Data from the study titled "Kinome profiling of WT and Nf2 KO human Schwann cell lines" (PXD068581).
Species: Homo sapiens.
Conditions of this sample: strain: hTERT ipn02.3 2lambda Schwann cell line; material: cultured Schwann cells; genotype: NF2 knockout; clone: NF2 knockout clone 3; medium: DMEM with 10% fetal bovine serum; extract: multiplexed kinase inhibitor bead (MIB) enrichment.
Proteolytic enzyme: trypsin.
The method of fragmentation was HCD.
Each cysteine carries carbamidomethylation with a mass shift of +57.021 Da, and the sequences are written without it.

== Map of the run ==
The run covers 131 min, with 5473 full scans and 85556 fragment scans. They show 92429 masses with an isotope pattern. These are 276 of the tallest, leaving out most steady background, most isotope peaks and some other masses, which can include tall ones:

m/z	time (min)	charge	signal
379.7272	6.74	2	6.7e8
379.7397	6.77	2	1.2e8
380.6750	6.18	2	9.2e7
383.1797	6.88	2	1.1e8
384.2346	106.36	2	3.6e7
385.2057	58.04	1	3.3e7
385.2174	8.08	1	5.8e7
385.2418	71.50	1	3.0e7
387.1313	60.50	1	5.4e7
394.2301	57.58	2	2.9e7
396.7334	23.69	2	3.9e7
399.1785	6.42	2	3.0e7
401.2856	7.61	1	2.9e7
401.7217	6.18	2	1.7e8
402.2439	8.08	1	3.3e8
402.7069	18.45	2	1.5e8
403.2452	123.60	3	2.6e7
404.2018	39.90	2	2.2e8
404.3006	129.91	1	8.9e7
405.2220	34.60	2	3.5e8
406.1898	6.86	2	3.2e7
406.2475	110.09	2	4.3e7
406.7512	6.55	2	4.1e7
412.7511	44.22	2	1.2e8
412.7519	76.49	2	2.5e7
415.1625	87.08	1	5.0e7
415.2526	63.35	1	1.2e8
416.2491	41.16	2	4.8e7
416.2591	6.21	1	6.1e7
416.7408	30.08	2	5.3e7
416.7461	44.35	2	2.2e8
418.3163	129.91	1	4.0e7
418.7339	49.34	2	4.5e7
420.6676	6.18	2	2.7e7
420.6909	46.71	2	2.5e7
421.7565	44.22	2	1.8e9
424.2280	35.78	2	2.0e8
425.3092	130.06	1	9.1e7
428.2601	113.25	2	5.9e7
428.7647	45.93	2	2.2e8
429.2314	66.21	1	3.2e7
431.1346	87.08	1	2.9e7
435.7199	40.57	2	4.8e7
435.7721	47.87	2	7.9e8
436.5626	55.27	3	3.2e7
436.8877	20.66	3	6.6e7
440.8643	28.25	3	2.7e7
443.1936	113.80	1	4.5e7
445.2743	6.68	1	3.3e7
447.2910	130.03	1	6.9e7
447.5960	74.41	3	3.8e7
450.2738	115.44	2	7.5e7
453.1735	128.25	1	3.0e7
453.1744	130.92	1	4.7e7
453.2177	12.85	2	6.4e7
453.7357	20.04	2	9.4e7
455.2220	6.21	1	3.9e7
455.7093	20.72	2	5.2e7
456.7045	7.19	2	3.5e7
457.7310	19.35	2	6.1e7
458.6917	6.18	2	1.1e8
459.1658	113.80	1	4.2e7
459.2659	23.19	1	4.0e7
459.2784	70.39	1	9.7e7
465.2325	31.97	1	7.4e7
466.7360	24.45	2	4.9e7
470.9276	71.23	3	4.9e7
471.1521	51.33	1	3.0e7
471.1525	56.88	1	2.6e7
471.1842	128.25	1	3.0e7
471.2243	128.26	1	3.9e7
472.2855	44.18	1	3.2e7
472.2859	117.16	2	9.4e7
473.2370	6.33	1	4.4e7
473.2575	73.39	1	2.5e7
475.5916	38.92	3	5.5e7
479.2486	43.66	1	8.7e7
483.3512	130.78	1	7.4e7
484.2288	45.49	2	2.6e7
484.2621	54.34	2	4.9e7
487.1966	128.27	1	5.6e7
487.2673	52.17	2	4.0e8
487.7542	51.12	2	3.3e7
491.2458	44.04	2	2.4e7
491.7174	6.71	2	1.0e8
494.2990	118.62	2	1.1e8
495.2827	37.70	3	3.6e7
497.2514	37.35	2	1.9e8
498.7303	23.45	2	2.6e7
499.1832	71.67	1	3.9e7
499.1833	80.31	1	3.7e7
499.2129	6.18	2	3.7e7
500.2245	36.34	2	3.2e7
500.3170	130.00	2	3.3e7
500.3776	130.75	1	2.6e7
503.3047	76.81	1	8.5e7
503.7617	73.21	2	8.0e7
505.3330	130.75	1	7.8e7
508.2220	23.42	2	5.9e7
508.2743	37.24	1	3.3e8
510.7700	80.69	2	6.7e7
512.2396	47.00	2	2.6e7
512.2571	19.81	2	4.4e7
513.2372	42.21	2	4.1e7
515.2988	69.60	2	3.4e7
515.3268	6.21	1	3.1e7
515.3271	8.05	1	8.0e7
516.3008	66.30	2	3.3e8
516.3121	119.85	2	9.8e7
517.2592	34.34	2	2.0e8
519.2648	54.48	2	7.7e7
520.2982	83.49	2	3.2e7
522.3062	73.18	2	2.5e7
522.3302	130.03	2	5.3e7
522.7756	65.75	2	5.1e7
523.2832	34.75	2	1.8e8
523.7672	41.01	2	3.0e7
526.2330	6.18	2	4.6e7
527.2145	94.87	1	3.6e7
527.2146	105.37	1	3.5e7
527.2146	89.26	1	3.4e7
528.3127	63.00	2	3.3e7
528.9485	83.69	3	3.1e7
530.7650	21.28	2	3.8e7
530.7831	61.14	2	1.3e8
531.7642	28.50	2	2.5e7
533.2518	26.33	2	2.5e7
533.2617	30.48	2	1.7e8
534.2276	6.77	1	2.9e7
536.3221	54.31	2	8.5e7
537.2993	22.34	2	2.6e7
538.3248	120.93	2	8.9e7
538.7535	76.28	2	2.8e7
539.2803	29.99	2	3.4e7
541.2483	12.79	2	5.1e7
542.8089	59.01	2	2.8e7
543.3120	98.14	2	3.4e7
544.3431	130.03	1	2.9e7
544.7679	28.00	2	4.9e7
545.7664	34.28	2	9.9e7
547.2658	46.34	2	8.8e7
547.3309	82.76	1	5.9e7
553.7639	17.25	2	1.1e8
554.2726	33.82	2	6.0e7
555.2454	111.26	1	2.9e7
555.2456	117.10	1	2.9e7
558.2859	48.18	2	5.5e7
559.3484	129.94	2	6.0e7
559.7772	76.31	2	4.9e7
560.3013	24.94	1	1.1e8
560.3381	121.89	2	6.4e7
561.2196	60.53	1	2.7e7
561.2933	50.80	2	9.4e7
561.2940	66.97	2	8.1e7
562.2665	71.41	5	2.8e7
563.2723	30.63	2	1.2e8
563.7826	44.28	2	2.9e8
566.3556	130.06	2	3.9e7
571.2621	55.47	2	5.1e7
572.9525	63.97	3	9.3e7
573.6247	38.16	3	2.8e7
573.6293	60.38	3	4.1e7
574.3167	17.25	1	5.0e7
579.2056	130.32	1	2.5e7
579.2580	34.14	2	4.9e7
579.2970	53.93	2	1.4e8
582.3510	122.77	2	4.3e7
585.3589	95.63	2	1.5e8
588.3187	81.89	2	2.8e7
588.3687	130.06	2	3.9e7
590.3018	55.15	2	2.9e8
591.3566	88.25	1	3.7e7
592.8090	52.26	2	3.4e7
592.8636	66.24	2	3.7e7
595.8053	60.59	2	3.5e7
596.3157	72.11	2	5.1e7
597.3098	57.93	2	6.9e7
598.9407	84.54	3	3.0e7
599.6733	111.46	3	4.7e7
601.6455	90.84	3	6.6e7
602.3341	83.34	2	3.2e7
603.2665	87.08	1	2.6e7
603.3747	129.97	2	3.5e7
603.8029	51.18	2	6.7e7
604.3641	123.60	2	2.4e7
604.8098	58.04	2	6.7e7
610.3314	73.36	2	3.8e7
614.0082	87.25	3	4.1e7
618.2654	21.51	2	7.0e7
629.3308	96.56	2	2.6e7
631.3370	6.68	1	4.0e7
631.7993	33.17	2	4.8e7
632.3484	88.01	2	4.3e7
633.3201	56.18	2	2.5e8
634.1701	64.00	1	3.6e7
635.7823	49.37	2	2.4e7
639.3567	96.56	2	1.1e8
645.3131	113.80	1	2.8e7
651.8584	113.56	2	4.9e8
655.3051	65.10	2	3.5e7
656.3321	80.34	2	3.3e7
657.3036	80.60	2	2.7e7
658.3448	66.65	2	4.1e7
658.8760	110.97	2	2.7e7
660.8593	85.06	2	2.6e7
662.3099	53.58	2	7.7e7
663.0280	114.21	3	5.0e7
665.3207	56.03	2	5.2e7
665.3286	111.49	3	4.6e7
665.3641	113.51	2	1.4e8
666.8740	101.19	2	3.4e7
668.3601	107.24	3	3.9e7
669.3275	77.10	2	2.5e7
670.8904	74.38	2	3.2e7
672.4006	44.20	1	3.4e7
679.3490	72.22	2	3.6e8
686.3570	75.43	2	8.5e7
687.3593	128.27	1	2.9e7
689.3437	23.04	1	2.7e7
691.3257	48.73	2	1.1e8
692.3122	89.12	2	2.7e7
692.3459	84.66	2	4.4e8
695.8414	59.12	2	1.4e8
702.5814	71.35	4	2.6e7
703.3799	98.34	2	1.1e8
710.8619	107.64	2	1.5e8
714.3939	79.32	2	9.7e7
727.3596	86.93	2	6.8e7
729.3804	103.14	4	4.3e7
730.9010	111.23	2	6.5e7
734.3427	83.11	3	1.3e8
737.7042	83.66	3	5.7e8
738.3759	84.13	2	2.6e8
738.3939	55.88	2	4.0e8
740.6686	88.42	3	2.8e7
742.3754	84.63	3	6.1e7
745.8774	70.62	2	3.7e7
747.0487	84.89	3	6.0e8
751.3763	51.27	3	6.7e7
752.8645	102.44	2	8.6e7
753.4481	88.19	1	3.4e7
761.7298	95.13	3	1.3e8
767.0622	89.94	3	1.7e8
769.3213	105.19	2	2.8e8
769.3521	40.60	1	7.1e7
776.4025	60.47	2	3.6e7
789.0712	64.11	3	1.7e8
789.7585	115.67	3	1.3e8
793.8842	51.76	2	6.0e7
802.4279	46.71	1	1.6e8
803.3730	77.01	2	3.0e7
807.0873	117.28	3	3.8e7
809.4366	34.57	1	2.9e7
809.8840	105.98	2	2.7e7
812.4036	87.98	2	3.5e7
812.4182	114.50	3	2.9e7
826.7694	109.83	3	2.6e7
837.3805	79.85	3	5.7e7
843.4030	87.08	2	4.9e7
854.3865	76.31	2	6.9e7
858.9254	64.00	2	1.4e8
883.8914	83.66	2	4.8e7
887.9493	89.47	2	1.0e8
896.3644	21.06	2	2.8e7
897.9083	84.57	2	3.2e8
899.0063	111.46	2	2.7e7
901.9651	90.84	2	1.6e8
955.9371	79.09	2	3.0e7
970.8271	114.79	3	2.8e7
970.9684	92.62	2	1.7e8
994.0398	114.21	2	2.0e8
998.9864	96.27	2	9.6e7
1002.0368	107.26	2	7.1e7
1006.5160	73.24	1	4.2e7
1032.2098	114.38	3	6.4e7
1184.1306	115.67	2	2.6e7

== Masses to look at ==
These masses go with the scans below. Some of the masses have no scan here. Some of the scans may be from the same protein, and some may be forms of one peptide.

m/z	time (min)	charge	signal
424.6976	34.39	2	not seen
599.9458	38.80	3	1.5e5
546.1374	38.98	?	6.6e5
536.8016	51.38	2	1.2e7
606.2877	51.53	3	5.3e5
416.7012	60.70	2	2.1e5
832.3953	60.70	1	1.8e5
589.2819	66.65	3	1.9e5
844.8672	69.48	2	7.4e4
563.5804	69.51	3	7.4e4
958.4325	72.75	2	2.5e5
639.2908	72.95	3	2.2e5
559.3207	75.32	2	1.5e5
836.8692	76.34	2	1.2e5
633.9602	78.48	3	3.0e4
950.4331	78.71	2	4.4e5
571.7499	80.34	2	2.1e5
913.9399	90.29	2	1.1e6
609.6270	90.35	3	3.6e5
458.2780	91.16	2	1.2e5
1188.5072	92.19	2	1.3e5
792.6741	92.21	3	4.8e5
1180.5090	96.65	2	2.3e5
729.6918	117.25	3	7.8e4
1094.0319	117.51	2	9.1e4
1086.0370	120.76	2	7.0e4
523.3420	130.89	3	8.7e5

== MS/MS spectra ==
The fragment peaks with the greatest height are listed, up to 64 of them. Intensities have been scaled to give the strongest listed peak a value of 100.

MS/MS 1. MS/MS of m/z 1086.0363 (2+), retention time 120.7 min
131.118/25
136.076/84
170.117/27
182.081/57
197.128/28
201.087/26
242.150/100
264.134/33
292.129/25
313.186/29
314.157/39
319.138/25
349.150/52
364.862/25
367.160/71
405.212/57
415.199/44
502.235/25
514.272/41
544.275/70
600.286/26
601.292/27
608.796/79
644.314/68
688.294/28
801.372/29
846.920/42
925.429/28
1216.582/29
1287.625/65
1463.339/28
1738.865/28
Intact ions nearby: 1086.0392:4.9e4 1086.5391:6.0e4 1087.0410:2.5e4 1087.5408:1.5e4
Ion assignments: y1 182.081, y3 367.160, b2 197.128, b4 415.199, b5 514.272, b6 601.292, b12 1216.582, b13 1287.625, y3-H2O 349.150, y16-H2O 1738.865, int. ALQ 313.186, int. LQY 405.212, int. PSMVS 502.235, immonium Y 136.076
Assignment: VPSMVSTSLNAEALQYLQGY, fairly high, 90%
Protein: Exportin-2 (CSE1L, P55060)

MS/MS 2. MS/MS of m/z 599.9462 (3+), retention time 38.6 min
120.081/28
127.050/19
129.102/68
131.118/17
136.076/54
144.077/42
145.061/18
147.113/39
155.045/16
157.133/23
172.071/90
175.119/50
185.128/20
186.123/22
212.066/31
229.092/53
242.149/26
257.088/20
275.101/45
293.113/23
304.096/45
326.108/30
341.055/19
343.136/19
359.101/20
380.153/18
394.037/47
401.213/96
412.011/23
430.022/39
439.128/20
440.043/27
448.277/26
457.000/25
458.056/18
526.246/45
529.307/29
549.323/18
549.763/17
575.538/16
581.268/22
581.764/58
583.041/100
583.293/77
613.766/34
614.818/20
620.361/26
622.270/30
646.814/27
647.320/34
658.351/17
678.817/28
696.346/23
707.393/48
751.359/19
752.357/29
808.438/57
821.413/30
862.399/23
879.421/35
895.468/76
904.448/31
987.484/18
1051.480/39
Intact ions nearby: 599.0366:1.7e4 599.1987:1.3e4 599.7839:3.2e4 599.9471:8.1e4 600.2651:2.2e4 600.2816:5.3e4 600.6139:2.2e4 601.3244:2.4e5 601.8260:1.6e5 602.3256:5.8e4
Ion assignments: y1 175.119, y3 401.213, y4 529.307, y5 658.351, y6 821.413, y9++ 622.270, y10++ 678.817, b2 172.071, b3 229.092, b4 343.136, y7-CH4SO 904.448, y8-CH4SO 1051.480, y9-NH3++ 613.766, y10-CH4SO++ 646.814, b2-NH3 155.045, b3-NH3 212.066, b4-NH3 326.108, a2 144.077, immonium Y 136.076, y10-CH4SO++ M+1 647.320
Assignment: NGGNVLQM(ox)M(ox)YEKPER, high, 99%
Protein: Deoxycytidine kinase (DCK, P27707)

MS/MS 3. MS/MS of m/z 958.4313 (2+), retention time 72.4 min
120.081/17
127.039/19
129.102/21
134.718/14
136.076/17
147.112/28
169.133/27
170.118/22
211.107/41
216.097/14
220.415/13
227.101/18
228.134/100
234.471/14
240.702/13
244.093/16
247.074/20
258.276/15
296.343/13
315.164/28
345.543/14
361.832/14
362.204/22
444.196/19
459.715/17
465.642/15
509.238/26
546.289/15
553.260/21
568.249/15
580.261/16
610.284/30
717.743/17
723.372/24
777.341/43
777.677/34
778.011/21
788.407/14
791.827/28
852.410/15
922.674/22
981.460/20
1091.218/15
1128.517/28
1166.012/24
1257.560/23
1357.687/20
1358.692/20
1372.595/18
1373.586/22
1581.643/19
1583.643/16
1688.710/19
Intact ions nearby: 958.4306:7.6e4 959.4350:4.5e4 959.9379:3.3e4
Ion assignments: y1 147.112, y3 362.204, y4 509.238, y5 610.284, y6 723.372, y7 852.410, y8 981.460, y9 1128.517, y10 1257.560, y11 1372.595, y14 1688.710, b2 228.134, b3 315.164, y1-H2O 129.102, y5-CH4SO 546.289, y7-CH4SO 788.407, b2-NH3 211.107, immonium F 120.081
Assignment: VQSTQDEFEELTM(ox)SQK, high, 99%
Protein: Deoxycytidine kinase (DCK, P27707)

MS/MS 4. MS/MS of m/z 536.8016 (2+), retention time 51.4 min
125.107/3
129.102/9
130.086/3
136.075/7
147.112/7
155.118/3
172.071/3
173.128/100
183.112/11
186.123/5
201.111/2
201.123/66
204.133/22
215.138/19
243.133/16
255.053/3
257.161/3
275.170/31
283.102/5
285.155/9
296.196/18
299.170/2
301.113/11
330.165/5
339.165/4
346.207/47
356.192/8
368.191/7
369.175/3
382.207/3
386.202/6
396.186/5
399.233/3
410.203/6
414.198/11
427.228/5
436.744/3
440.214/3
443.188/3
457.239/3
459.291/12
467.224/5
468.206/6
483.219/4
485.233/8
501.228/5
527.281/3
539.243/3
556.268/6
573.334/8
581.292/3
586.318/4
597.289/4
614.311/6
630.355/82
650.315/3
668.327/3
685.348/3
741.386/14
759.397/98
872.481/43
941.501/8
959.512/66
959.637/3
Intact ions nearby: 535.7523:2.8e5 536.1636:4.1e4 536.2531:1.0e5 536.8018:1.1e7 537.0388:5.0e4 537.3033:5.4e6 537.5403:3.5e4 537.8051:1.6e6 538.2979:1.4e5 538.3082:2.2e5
Ion assignments: y1 147.112, y2 204.133, y3 275.170, y4 346.207, y5 459.291, y6 573.334, y7 630.355, y8 759.397, y9 872.481, y9++ 436.744, y10 959.512, b2 201.123, b6 614.311, y1-H2O 129.102, y1-NH3 130.086, y2-H2O 186.123, y3-H2O 257.161, y8-H2O 741.386, y10-H2O 941.501, b2-H2O 183.112, b3-H2O 296.196, b6-NH3 597.289, a2 173.128, a6 586.318, int. GN 172.071, int. IE-CO 215.138, int. IE 243.133, int. EGN-H2O 283.102, int. GNI 285.155, int. NIA 299.170, int. EGN 301.113, int. SIE 330.165, int. GNIA 356.192, int. IEGN 414.198
Assignment: ISIEGNIAAGK, high, 99%
Protein: Deoxycytidine kinase (DCK, P27707)

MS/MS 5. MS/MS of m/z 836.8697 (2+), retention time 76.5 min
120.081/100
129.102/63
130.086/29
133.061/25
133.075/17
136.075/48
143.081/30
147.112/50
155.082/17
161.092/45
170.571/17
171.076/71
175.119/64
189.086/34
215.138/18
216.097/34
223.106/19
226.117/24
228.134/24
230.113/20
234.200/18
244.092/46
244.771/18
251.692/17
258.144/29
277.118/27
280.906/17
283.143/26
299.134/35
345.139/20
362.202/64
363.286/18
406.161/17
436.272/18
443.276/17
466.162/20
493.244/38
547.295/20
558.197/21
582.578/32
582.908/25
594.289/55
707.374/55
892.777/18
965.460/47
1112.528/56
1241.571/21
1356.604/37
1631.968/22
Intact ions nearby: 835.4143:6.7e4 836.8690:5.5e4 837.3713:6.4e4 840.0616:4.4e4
Ion assignments: y1 147.112, y3 362.202, y4 493.244, y5 594.289, y6 707.374, y8 965.460, y9 1112.528, y10 1241.571, y11 1356.604, b2 189.086, y1-H2O 129.102, y1-NH3 130.086, y2-NH3 258.144, b2-H2O 171.076, b3-H2O 299.134, a2 161.092, int. LT 215.138, int. SQ 216.097, int. TQ 230.113, int. QD 244.092, int. EF 277.118, int. TQD 345.139, int. EFE 406.161, immonium F 120.081
Assignment: STQDEFEELTMSQK, high, 99%
Protein: Deoxycytidine kinase (DCK, P27707)

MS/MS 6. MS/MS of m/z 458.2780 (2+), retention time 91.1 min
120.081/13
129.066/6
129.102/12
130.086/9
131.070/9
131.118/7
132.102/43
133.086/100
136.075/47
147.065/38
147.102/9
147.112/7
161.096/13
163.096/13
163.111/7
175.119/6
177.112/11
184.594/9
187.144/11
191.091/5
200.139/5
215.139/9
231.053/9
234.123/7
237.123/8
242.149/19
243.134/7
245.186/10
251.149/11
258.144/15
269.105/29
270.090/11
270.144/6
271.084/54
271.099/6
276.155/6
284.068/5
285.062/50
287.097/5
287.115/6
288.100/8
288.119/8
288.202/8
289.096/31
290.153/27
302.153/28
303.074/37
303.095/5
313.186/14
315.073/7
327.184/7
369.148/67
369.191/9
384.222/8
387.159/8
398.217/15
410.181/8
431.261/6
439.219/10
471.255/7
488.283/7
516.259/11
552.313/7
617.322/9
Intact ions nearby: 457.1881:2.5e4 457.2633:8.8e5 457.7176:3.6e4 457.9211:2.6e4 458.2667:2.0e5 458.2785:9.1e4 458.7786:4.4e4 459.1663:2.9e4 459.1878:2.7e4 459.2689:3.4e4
Ion assignments: y1 132.102, y2 245.186, b2 242.149, b3 313.186, b4 384.222, b5 471.255, b6-H2O 552.313
Assignment: LQAASVTLL, medium, 80%
Protein: Exportin-2 (CSE1L, P55060), if the peptide is right

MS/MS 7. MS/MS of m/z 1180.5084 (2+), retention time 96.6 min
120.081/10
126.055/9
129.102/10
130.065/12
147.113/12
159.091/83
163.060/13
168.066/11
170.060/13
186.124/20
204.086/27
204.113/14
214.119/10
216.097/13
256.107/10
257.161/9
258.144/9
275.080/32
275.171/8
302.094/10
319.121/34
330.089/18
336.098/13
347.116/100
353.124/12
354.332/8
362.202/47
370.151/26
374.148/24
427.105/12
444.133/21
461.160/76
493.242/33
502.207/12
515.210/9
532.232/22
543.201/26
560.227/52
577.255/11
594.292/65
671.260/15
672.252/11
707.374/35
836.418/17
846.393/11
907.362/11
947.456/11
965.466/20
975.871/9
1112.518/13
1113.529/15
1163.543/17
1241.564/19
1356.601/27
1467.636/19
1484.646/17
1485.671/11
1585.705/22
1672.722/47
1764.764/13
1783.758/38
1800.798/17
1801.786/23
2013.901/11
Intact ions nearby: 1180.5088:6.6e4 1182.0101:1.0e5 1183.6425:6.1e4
Against scan 5, this peptide measures about 687.28 Da heavier. The peaks in common include scan 5's y3, y4, y5, y6, y8, y9, y10 and y11.
Ion assignments: y1 147.113, y2 275.171, y3 362.202, y4 493.242, y5 594.292, y6 707.374, y7 836.418, y8 965.466, y9 1112.518, y10 1241.564, y11 1356.601, y12 1484.646, y13 1585.705, y14 1672.722, y15 1800.798, y17 2013.901, b2 347.116, b3 461.160, b4 560.227, y1-H2O 129.102, y2-H2O 257.161, y2-NH3 258.144, y5-NH3 577.255, y8-H2O 947.456, y12-NH3 1467.636, y15-NH3 1783.758, b3-NH3 444.133, b4-NH3 543.201, b5-NH3 671.260, a2 319.121, a4 532.232, int. NV-CO 186.124, int. NV 214.119, int. QS 216.097, int. CN 275.080, int. CNV 374.148, int. CNVQ 502.207, immonium F 120.081, immonium W 159.091, y9 M+1 1113.529, y15 M+1 1801.786
Assignment: WCNVQSTQDEFEELTMSQK, high, 99%
Protein: Deoxycytidine kinase (DCK, P27707)

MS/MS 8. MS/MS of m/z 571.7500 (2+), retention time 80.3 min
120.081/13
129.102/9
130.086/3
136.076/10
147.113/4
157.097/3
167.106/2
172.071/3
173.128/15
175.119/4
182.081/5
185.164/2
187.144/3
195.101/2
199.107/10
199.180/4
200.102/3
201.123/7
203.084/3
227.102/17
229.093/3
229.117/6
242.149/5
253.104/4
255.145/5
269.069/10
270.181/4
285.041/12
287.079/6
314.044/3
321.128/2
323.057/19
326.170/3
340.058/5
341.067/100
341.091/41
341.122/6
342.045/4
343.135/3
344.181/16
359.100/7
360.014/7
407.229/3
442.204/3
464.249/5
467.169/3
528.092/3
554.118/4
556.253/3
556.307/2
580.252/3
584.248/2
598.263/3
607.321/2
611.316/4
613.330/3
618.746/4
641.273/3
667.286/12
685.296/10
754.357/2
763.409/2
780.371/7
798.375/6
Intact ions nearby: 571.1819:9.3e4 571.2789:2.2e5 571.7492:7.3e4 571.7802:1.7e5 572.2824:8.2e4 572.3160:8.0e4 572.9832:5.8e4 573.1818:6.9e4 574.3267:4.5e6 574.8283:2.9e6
Ion assignments: y1 182.081, b2 172.071, b3 229.093, b4 343.135, b5 442.204, immonium Y 136.076
Assignment: NGGNVLQM(ox)MY, very low, 35% / NGGNVLQMM(ox)Y, very low, 25%
The site of the modification is ambiguous.
Protein: Deoxycytidine kinase (DCK, P27707), if the peptide is right

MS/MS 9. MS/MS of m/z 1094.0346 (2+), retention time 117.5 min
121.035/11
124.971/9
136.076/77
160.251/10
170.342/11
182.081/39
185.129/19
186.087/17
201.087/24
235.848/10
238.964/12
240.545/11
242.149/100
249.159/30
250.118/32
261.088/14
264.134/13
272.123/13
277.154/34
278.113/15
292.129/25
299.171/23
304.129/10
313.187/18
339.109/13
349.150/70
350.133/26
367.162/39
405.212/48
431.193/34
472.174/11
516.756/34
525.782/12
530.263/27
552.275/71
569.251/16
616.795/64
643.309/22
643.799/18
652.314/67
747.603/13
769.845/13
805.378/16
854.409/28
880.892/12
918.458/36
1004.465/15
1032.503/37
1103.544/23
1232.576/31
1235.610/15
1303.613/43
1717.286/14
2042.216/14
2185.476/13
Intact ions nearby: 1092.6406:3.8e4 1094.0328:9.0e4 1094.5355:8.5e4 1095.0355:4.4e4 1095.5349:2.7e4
Relative to scan 1, the neutral mass is about 16.00 Da heavier. The peaks in common include scan 1's y1 and y3. Shifted by that mass: scan 1's b4 to 431.193, b5 to 530.263, b12 to 1232.576, b13 to 1303.613.
Ion assignments: y1 182.081, y3 367.162, y5 643.309, b4 431.193, b5 530.263, b8 805.378, b9 918.458, b10 1032.503, b11 1103.544, b12 1232.576, b13 1303.613, y3-H2O 349.150, y3-NH3 350.133, int. AEA 272.123, int. LNA 299.171, int. ALQ 313.187, int. LQY 405.212, immonium Y 136.076
Assignment: VPSM(ox)VSTSLNAEALQYLQGY, high, 98%
Protein: Exportin-2 (CSE1L, P55060)

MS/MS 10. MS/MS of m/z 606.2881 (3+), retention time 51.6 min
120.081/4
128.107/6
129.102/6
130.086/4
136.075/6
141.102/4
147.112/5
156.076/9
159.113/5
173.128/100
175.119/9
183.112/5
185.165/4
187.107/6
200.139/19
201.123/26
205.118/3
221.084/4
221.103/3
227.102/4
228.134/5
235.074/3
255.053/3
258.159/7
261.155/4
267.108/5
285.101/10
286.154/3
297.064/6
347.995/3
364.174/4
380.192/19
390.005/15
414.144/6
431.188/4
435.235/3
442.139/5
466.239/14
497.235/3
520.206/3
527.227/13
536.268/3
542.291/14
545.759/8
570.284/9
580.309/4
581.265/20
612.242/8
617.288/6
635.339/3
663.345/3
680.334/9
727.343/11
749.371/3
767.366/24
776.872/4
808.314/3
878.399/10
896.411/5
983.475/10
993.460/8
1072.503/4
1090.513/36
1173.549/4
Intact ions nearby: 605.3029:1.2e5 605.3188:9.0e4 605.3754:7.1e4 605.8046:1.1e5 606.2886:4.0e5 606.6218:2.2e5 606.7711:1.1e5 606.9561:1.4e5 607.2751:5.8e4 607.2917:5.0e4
Ion assignments: y1 175.119, y3 466.239, y4 581.265, y5 680.334, y6 767.366, y7 896.411, y8 993.460, y8++ 497.235, y9 1090.513, y9++ 545.759, b2 201.123, b5 580.309, b6 727.343, b6++ 364.174, y7-H2O 878.399, y9-H2O 1072.503, y10-CH4SO 1173.549, b2-H2O 183.112, b6-CH4SO 663.345, a2 173.128, int. SV-CO 159.113, int. SV 187.107, int. PE 227.102, int. EH 267.108, int. HM(ox) 285.101, int. IEH 380.192, int. EHM(ox) 414.144, int. IEHM(ox) 527.227, immonium Y 136.075
Assignment: SIIEHM(ox)PPESVDQYR, high, 99%
Protein: Exportin-2 (CSE1L, P55060)

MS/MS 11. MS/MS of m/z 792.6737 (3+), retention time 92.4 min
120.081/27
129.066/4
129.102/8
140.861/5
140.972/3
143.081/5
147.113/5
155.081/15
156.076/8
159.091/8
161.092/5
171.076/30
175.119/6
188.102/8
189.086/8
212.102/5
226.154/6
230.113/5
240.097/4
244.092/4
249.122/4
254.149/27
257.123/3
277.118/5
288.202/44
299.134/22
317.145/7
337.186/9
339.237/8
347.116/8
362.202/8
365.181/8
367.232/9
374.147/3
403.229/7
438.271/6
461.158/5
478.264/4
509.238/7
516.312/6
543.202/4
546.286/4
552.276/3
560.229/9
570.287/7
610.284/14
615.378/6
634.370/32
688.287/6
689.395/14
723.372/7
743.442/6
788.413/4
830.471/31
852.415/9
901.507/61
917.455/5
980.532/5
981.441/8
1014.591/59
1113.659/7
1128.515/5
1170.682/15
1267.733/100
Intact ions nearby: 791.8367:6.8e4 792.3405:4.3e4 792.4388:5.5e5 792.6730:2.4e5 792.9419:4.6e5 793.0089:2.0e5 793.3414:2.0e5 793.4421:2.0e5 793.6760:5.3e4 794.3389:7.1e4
Against scan 7, the neutral mass is about 16.00 Da heavier. Shared peaks include that scan's b2, b3, b4, y1 and y3. Shifted by that mass: that scan's y4 to 509.238, y5 to 610.284, y6 to 723.372, y7 to 852.415, y8 to 981.441.
Ion assignments: y1 147.113, y3 362.202, y4 509.238, y5 610.284, y6 723.372, y7 852.415, y8 981.441, y9 1128.515, b2 347.116, b3 461.158, b4 560.229, b5 688.287, y1-H2O 129.102, y5-CH4SO 546.286, y7-CH4SO 788.413, y8-CH4SO 917.455, b4-NH3 543.202, immonium F 120.081, immonium W 159.091
Assignment: WCNVQSTQDEFEELTM(ox)SQK, high, 99%
Protein: Deoxycytidine kinase (DCK, P27707)

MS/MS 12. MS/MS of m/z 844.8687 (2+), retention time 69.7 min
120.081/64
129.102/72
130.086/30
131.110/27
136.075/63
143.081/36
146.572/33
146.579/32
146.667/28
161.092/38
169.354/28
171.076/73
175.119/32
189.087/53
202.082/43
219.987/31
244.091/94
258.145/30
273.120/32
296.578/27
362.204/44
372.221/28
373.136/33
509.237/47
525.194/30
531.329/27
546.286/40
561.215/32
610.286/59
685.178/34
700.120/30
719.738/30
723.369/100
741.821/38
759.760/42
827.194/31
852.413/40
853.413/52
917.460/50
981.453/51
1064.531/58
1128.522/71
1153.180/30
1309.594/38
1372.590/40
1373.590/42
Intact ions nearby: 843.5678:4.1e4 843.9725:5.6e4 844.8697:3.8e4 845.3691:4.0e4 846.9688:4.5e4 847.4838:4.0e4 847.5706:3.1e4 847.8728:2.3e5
Compared with scan 5, this peptide measures about 16.00 Da heavier. Recurring here: scan 5's b2 and y3. Moved by the same mass: scan 5's y4 to 509.237, y5 to 610.286, y6 to 723.369, y8 to 981.453, y9 to 1128.522.
Ion assignments: y3 362.204, y4 509.237, y5 610.286, y6 723.369, y7 852.413, y8 981.453, y9 1128.522, y11 1372.590, b2 189.087, b5 561.215, y1-H2O 129.102, y1-NH3 130.086, y2-NH3 258.145, y5-CH4SO 546.286, y8-CH4SO 917.460, y9-CH4SO 1064.531, y12-H2O++ 741.821, b2-H2O 171.076, a2 161.092, int. QD 244.091, int. QDE 373.136, immonium F 120.081, y11 M+1 1373.590
Assignment: STQDEFEELTM(ox)SQK, high, 99%
Protein: Deoxycytidine kinase (DCK, P27707)

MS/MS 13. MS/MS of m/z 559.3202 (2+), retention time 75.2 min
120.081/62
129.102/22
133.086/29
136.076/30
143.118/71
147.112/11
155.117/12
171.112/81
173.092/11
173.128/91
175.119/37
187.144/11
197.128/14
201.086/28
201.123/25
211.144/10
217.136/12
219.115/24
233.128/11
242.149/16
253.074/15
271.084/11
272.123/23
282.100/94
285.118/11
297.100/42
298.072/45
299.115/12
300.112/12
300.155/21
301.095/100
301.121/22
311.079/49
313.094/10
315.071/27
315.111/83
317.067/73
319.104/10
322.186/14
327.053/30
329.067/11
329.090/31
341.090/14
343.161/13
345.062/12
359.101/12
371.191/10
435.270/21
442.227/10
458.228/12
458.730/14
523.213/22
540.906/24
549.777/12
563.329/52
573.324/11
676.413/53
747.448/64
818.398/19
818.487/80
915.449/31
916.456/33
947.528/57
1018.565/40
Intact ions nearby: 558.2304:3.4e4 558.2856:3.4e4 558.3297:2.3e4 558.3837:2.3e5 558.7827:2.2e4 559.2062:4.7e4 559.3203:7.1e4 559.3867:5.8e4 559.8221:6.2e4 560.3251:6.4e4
Ion assignments: y1 175.119, y2 322.186, y3 435.270, y4 563.329, y5 676.413, y6 747.448, y7 818.487, y8 947.528, y9 1018.565, b2 171.112, b3 300.155, b4 371.191, b5 442.227, a2 143.118, int. AEA 272.123, int. AEAA 343.161, immonium F 120.081
Assignment: VAEAAIQIFR, high, 99%
Protein: Sister chromatid cohesion protein PDS5 homolog A (PDS5A, Q29RF7)

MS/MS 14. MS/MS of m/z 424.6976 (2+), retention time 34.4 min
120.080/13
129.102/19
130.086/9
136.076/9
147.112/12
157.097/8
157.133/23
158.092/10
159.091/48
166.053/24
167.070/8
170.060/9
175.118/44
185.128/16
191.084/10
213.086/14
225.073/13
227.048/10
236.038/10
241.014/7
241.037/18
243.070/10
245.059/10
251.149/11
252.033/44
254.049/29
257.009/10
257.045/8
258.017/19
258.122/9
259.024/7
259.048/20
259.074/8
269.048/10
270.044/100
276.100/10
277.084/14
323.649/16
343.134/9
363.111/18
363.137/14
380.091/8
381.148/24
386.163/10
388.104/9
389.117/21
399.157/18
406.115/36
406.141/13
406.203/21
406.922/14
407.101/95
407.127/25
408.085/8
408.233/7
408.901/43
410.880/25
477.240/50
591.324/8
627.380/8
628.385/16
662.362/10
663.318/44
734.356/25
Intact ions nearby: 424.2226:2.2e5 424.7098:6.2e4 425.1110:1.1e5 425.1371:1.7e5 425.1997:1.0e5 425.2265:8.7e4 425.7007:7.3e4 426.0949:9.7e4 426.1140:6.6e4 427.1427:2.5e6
Ion assignments: y1 166.053, y7 734.356, b4 343.134, y2-H2O 276.100, y2-NH3 277.084
Assignment: NGGNVLQM(ox), low, 45%
Protein: Deoxycytidine kinase (DCK, P27707), if the peptide is right

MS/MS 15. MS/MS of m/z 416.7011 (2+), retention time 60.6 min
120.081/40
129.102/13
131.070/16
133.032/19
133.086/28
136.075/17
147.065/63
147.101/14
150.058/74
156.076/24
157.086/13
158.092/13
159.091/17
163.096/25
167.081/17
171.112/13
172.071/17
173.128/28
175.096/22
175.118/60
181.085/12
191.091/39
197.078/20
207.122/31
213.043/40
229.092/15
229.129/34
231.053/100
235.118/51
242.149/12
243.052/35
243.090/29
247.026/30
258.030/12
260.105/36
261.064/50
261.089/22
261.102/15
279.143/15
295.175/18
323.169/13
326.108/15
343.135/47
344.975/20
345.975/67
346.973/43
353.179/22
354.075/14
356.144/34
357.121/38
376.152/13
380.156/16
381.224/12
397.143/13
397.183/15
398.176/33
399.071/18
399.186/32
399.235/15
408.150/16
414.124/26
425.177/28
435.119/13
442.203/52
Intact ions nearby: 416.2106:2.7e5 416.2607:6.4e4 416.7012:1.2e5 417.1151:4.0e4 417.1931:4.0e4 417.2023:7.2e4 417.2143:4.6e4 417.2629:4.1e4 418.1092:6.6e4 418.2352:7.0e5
Against scan 2, this peptide measures about 965.43 Da lighter. Recurring here: scan 2's b2, b3 and b4.
Ion assignments: y1 150.058, b2 172.071, b3 229.092, b4 343.135, b5 442.203, y2-H2O 260.105, y2-NH3 261.089, b4-NH3 326.108, b5-NH3 425.177
Assignment: NGGNVLQM, high, 98%
Protein: Deoxycytidine kinase (DCK, P27707)

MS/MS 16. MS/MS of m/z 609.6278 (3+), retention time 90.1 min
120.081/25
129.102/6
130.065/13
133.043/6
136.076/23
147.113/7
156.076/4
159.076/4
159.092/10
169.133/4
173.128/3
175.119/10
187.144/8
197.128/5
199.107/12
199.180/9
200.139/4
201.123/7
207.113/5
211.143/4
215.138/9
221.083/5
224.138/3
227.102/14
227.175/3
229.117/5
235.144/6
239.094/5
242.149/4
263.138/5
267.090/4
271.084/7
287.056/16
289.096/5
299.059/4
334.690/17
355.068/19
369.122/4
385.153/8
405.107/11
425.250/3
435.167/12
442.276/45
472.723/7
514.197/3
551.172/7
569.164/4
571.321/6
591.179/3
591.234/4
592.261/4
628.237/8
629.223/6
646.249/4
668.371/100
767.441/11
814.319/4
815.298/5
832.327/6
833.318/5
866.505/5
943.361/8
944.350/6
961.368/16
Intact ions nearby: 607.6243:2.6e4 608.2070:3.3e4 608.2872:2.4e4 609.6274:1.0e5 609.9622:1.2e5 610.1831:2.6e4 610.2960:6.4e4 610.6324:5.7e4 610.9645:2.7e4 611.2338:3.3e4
Ion assignments: y1 175.119, y4 442.276, y5 571.321, y6 668.371, y6++ 334.690, y7 767.441, y8 866.505, b2 242.149, b5 646.249, b6 832.327, b7 961.368, y4-NH3 425.250, b2-H2O 224.138, b3-NH3 385.153, b4-NH3 514.197, b5-H2O 628.237, b5-NH3 629.223, b6-H2O 814.319, b6-NH3 815.298, b7-H2O 943.361, b7-NH3 944.350, int. VP-CO 169.133, int. VP 197.128, int. PE-CO 199.107, int. EV-CO 201.123, int. PE 227.102, int. EV 229.117, int. CED 405.107, immonium C(cam) 133.043, immonium W 159.092
Assignment: QLCEDWEVVPEPVAR, high, 99%
Protein: Deoxycytidine kinase (DCK, P27707)

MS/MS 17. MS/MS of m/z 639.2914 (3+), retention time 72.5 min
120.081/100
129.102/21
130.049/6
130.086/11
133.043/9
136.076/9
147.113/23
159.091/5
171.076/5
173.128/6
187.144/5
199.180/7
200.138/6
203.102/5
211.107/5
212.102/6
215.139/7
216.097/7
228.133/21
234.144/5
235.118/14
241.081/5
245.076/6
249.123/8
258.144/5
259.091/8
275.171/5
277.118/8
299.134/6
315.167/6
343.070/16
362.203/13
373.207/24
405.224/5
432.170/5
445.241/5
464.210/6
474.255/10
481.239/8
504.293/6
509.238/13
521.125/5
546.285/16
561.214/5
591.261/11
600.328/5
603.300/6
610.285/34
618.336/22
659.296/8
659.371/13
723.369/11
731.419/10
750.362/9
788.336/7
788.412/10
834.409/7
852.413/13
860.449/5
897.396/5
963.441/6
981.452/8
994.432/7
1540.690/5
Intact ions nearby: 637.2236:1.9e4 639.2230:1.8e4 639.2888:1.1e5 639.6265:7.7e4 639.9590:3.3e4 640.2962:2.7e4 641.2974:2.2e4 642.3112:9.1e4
Same neutral mass as scan 3, at another charge and at about the same time. The peaks in common include that scan's b3, y1, y3, y4, y5, y6, y7 and y8.
Ion assignments: y1 147.113, y2 275.171, y3 362.203, y4 509.238, y5 610.285, y6 723.369, y7 852.413, y8 981.452, b2 228.133, b3 315.167, b6 659.296, b7 788.336, y1-H2O 129.102, y1-NH3 130.086, y2-NH3 258.144, y4-CH4SO 445.241, y5-CH4SO 546.285, y6-CH4SO 659.371, y7-CH4SO 788.412, y7-H2O 834.409, y8-H2O 963.441, b2-NH3 211.107, a2 200.138, int. LT-CO 187.144, int. LT 215.139, int. QS 216.097, int. EE-H2O 241.081, int. DE 245.076, int. EF-CO 249.123, int. EE 259.091, int. EF 277.118, int. STQD 432.170, immonium F 120.081
Assignment: VQSTQDEFEELTM(ox)SQK, high, 99%
Protein: Deoxycytidine kinase (DCK, P27707)

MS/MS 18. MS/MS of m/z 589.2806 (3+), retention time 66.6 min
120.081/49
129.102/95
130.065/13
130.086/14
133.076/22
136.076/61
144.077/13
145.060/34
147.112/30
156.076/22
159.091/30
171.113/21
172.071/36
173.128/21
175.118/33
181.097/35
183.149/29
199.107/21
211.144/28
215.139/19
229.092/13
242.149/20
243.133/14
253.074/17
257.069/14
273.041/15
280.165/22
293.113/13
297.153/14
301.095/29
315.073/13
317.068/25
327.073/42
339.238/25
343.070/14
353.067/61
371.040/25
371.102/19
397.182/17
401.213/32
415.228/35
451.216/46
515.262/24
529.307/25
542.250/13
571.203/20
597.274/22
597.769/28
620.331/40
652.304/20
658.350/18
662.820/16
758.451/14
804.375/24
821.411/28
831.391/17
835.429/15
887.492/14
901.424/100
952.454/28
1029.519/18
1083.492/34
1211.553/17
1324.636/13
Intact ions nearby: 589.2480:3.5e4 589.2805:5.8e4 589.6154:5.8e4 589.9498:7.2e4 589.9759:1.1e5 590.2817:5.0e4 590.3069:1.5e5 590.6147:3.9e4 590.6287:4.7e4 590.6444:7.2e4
Relative to scan 2, the neutral mass is about 32.00 Da lighter. The peaks in common include scan 2's b2, b3, y1, y3, y4, y5 and y6. Shifted by that mass, divided by the ion's charge: scan 2's y10++ to 662.820.
Ion assignments: y1 175.118, y3 401.213, y4 529.307, y5 658.350, y6 821.411, y7 952.454, y8 1083.492, y8++ 542.250, y9 1211.553, y10 1324.636, y10++ 662.820, b2 172.071, b3 229.092, y9-H2O++ 597.274, y9-NH3++ 597.769, a2 144.077, immonium Y 136.076
Assignment: NGGNVLQMMYEKPER, high, 99%
Protein: Deoxycytidine kinase (DCK, P27707)

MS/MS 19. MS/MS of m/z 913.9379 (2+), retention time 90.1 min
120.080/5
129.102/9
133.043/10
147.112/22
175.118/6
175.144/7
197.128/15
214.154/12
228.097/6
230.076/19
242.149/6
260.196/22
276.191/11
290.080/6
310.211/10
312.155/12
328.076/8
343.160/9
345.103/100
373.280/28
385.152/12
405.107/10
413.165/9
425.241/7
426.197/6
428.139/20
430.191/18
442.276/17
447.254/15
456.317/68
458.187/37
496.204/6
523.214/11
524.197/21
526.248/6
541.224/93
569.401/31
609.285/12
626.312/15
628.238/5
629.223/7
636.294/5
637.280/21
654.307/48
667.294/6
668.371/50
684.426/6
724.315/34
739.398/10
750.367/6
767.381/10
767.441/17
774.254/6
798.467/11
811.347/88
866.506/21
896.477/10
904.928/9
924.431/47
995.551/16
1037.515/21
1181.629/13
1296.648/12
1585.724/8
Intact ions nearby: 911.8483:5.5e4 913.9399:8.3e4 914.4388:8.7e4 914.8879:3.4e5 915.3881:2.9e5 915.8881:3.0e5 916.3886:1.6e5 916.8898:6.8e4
The same neutral mass as scan 16, in a different charge state and at about the same time. Recurring here: scan 16's b2, y1, y4, y6, y7 and y8.
Ion assignments: y1 175.118, y4 442.276, y6 668.371, y7 767.441, y8 866.506, y9 995.551, y10 1181.629, y11 1296.648, y13 1585.724, b2 242.149, y8-NH3++ 425.241, b3-NH3 385.152, b5-H2O 628.238, b5-NH3 629.223, a2 214.154, prec-H2O++ 904.928, immonium C(cam) 133.043
Assignment: QLCEDWEVVPEPVAR, high, 99%
Protein: Deoxycytidine kinase (DCK, P27707)

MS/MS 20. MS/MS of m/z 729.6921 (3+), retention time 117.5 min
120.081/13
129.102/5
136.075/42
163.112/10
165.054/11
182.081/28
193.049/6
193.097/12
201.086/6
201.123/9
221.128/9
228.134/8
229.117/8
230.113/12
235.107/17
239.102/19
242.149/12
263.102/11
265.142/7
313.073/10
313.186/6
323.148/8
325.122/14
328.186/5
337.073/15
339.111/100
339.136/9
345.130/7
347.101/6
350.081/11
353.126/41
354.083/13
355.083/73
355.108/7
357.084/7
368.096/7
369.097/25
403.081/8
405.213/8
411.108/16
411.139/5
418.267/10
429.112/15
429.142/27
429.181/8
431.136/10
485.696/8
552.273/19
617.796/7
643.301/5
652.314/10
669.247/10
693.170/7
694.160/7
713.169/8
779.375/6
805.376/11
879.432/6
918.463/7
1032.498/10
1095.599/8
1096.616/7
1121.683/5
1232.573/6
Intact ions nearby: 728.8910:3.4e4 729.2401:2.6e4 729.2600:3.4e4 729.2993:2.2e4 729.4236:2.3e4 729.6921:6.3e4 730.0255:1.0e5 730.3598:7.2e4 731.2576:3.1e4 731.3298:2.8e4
Same neutral mass as scan 9, at another charge and at about the same time. Shared peaks include scan 9's b8, b9, b10, b12, y1 and y5.
Ion assignments: y1 182.081, y2 239.102, y5 643.301, b8 805.376, b9 918.463, b10 1032.498, b12 1232.573, immonium Y 136.075
Assignment: VPSM(ox)VSTSLNAEALQYLQGY, fairly high, 90%
Protein: Exportin-2 (CSE1L, P55060)

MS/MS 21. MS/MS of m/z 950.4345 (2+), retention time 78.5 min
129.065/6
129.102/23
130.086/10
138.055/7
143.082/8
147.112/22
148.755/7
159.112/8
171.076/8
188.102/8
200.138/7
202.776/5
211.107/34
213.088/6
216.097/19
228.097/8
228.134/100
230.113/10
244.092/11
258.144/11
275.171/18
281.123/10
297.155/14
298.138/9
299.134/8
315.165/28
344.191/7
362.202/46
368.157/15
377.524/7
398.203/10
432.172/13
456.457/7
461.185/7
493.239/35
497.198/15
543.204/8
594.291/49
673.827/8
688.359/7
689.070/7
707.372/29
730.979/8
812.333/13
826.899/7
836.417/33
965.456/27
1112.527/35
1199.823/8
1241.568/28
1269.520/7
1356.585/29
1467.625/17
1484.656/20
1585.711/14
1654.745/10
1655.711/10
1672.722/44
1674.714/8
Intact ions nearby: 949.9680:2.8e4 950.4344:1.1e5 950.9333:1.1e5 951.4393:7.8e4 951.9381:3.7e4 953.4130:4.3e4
Compared with scan 3, this peptide measures about 15.99 Da lighter. The peaks in common include that scan's b2, b3, y1 and y3. Shifted by that mass: scan 3's y4 to 493.239, y5 to 594.291, y6 to 707.372, y7 to 836.417, y8 to 965.456.
Ion assignments: y1 147.112, y2 275.171, y3 362.202, y4 493.239, y5 594.291, y6 707.372, y7 836.417, y8 965.456, y9 1112.527, y10 1241.568, y11 1356.585, y12 1484.656, y13 1585.711, y14 1672.722, b2 228.134, b3 315.165, y1-H2O 129.102, y1-NH3 130.086, y2-NH3 258.144, y3-H2O 344.191, y12-NH3 1467.625, y14-NH3 1655.711, b2-NH3 211.107, b3-H2O 297.155, b3-NH3 298.138, b4-H2O 398.203, a2 200.138, int. QS-CO 188.102, int. QS 216.097, int. TQ 230.113, int. QD 244.092, int. STQD 432.172
Assignment: VQSTQDEFEELTMSQK, high, 99%
Protein: Deoxycytidine kinase (DCK, P27707)

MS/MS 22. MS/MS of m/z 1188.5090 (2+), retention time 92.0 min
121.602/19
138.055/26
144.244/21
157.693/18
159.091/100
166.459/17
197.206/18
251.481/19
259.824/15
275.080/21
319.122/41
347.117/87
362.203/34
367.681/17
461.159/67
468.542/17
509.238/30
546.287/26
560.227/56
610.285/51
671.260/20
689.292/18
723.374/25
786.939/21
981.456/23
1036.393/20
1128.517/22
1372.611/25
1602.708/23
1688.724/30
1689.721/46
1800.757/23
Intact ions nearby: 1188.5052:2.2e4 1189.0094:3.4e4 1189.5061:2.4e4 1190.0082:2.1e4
Same neutral mass as scan 11, at another charge and at about the same time. Recurring here: scan 11's b3, b4, y3, y4, y5, y6, y8 and y9.
Ion assignments: y3 362.203, y4 509.238, y5 610.285, y6 723.374, y8 981.456, y9 1128.517, y14 1688.724, b2 347.117, b3 461.159, b4 560.227, y5-CH4SO 546.287, b5-NH3 671.260, a2 319.122, int. CN 275.080, immonium W 159.091, y14 M+1 1689.721
Assignment: WCNVQSTQDEFEELTM(ox)SQK, high, 99%
Protein: Deoxycytidine kinase (DCK, P27707)

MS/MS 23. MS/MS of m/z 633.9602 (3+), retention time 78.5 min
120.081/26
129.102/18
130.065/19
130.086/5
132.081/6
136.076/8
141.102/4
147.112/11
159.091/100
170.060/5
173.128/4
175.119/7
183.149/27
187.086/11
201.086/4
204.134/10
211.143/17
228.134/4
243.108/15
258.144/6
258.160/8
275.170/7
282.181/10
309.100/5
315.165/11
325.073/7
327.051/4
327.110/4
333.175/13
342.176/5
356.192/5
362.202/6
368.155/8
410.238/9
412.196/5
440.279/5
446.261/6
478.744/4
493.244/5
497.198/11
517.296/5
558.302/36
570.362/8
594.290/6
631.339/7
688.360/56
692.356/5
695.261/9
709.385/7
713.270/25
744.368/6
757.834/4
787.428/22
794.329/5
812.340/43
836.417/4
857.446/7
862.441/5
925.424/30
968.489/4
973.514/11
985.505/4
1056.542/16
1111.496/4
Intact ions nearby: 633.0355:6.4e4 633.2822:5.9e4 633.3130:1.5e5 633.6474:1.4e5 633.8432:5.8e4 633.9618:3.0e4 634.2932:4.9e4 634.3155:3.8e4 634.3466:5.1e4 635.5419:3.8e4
Same neutral mass as scan 21, in a different charge state and at about the same time. The peaks in common include that scan's b2, b3, y1, y2, y3, y4, y5 and y7.
Ion assignments: y1 147.112, y2 275.170, y3 362.202, y4 493.244, y5 594.290, y7 836.417, b2 228.134, b3 315.165, y1-H2O 129.102, y1-NH3 130.086, y2-NH3 258.144, immonium F 120.081
Assignment: VQSTQDEFEELTMSQK, fairly high, 90%
Protein: Deoxycytidine kinase (DCK, P27707)

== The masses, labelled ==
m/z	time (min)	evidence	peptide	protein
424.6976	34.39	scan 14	NGGNVLQM(ox) (only a guess)	DCK, if the peptide is right
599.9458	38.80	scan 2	NGGNVLQM(ox)M(ox)YEKPER	DCK
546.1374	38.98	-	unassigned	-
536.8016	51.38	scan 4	ISIEGNIAAGK	DCK
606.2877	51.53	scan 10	SIIEHM(ox)PPESVDQYR	CSE1L
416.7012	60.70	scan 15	NGGNVLQM	DCK
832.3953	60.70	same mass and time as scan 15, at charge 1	NGGNVLQM	DCK
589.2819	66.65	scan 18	NGGNVLQMMYEKPER	DCK
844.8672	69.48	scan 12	STQDEFEELTM(ox)SQK	DCK
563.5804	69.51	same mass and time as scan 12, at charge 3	STQDEFEELTM(ox)SQK	DCK
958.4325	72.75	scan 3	VQSTQDEFEELTM(ox)SQK	DCK
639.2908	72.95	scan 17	VQSTQDEFEELTM(ox)SQK	DCK
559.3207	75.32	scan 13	VAEAAIQIFR	PDS5A
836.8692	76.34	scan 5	STQDEFEELTMSQK	DCK
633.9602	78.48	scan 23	VQSTQDEFEELTMSQK	DCK
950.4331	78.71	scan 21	VQSTQDEFEELTMSQK	DCK
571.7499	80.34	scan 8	NGGNVLQM(ox)MY (only a guess)	DCK, if the peptide is right
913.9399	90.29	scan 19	QLCEDWEVVPEPVAR	DCK
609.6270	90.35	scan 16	QLCEDWEVVPEPVAR	DCK
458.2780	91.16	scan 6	LQAASVTLL (uncertain)	CSE1L, if the peptide is right
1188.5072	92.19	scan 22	WCNVQSTQDEFEELTM(ox)SQK	DCK
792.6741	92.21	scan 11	WCNVQSTQDEFEELTM(ox)SQK	DCK
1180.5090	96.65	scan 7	WCNVQSTQDEFEELTMSQK	DCK
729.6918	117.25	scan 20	VPSM(ox)VSTSLNAEALQYLQGY	CSE1L
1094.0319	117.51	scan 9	VPSM(ox)VSTSLNAEALQYLQGY	CSE1L
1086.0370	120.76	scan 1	VPSMVSTSLNAEALQYLQGY	CSE1L
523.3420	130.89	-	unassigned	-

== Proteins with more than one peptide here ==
- Scans 1, 9, 10 and 20: 2 peptides of Exportin-2 (CSE1L, P55060). These scans cover residues 753-767 and 943-962 of its 971 residues. Scan 6 may belong here too.
- Scans 2, 3, 4, 5, 7, 11, 12, 15, 16, 17, 18, 19, 21, 22 and 23: 7 peptides of Deoxycytidine kinase (DCK, P27707). These scans cover residues 24-34 and 43-91 of its 260 residues. Scans 8 and 14 may belong here too.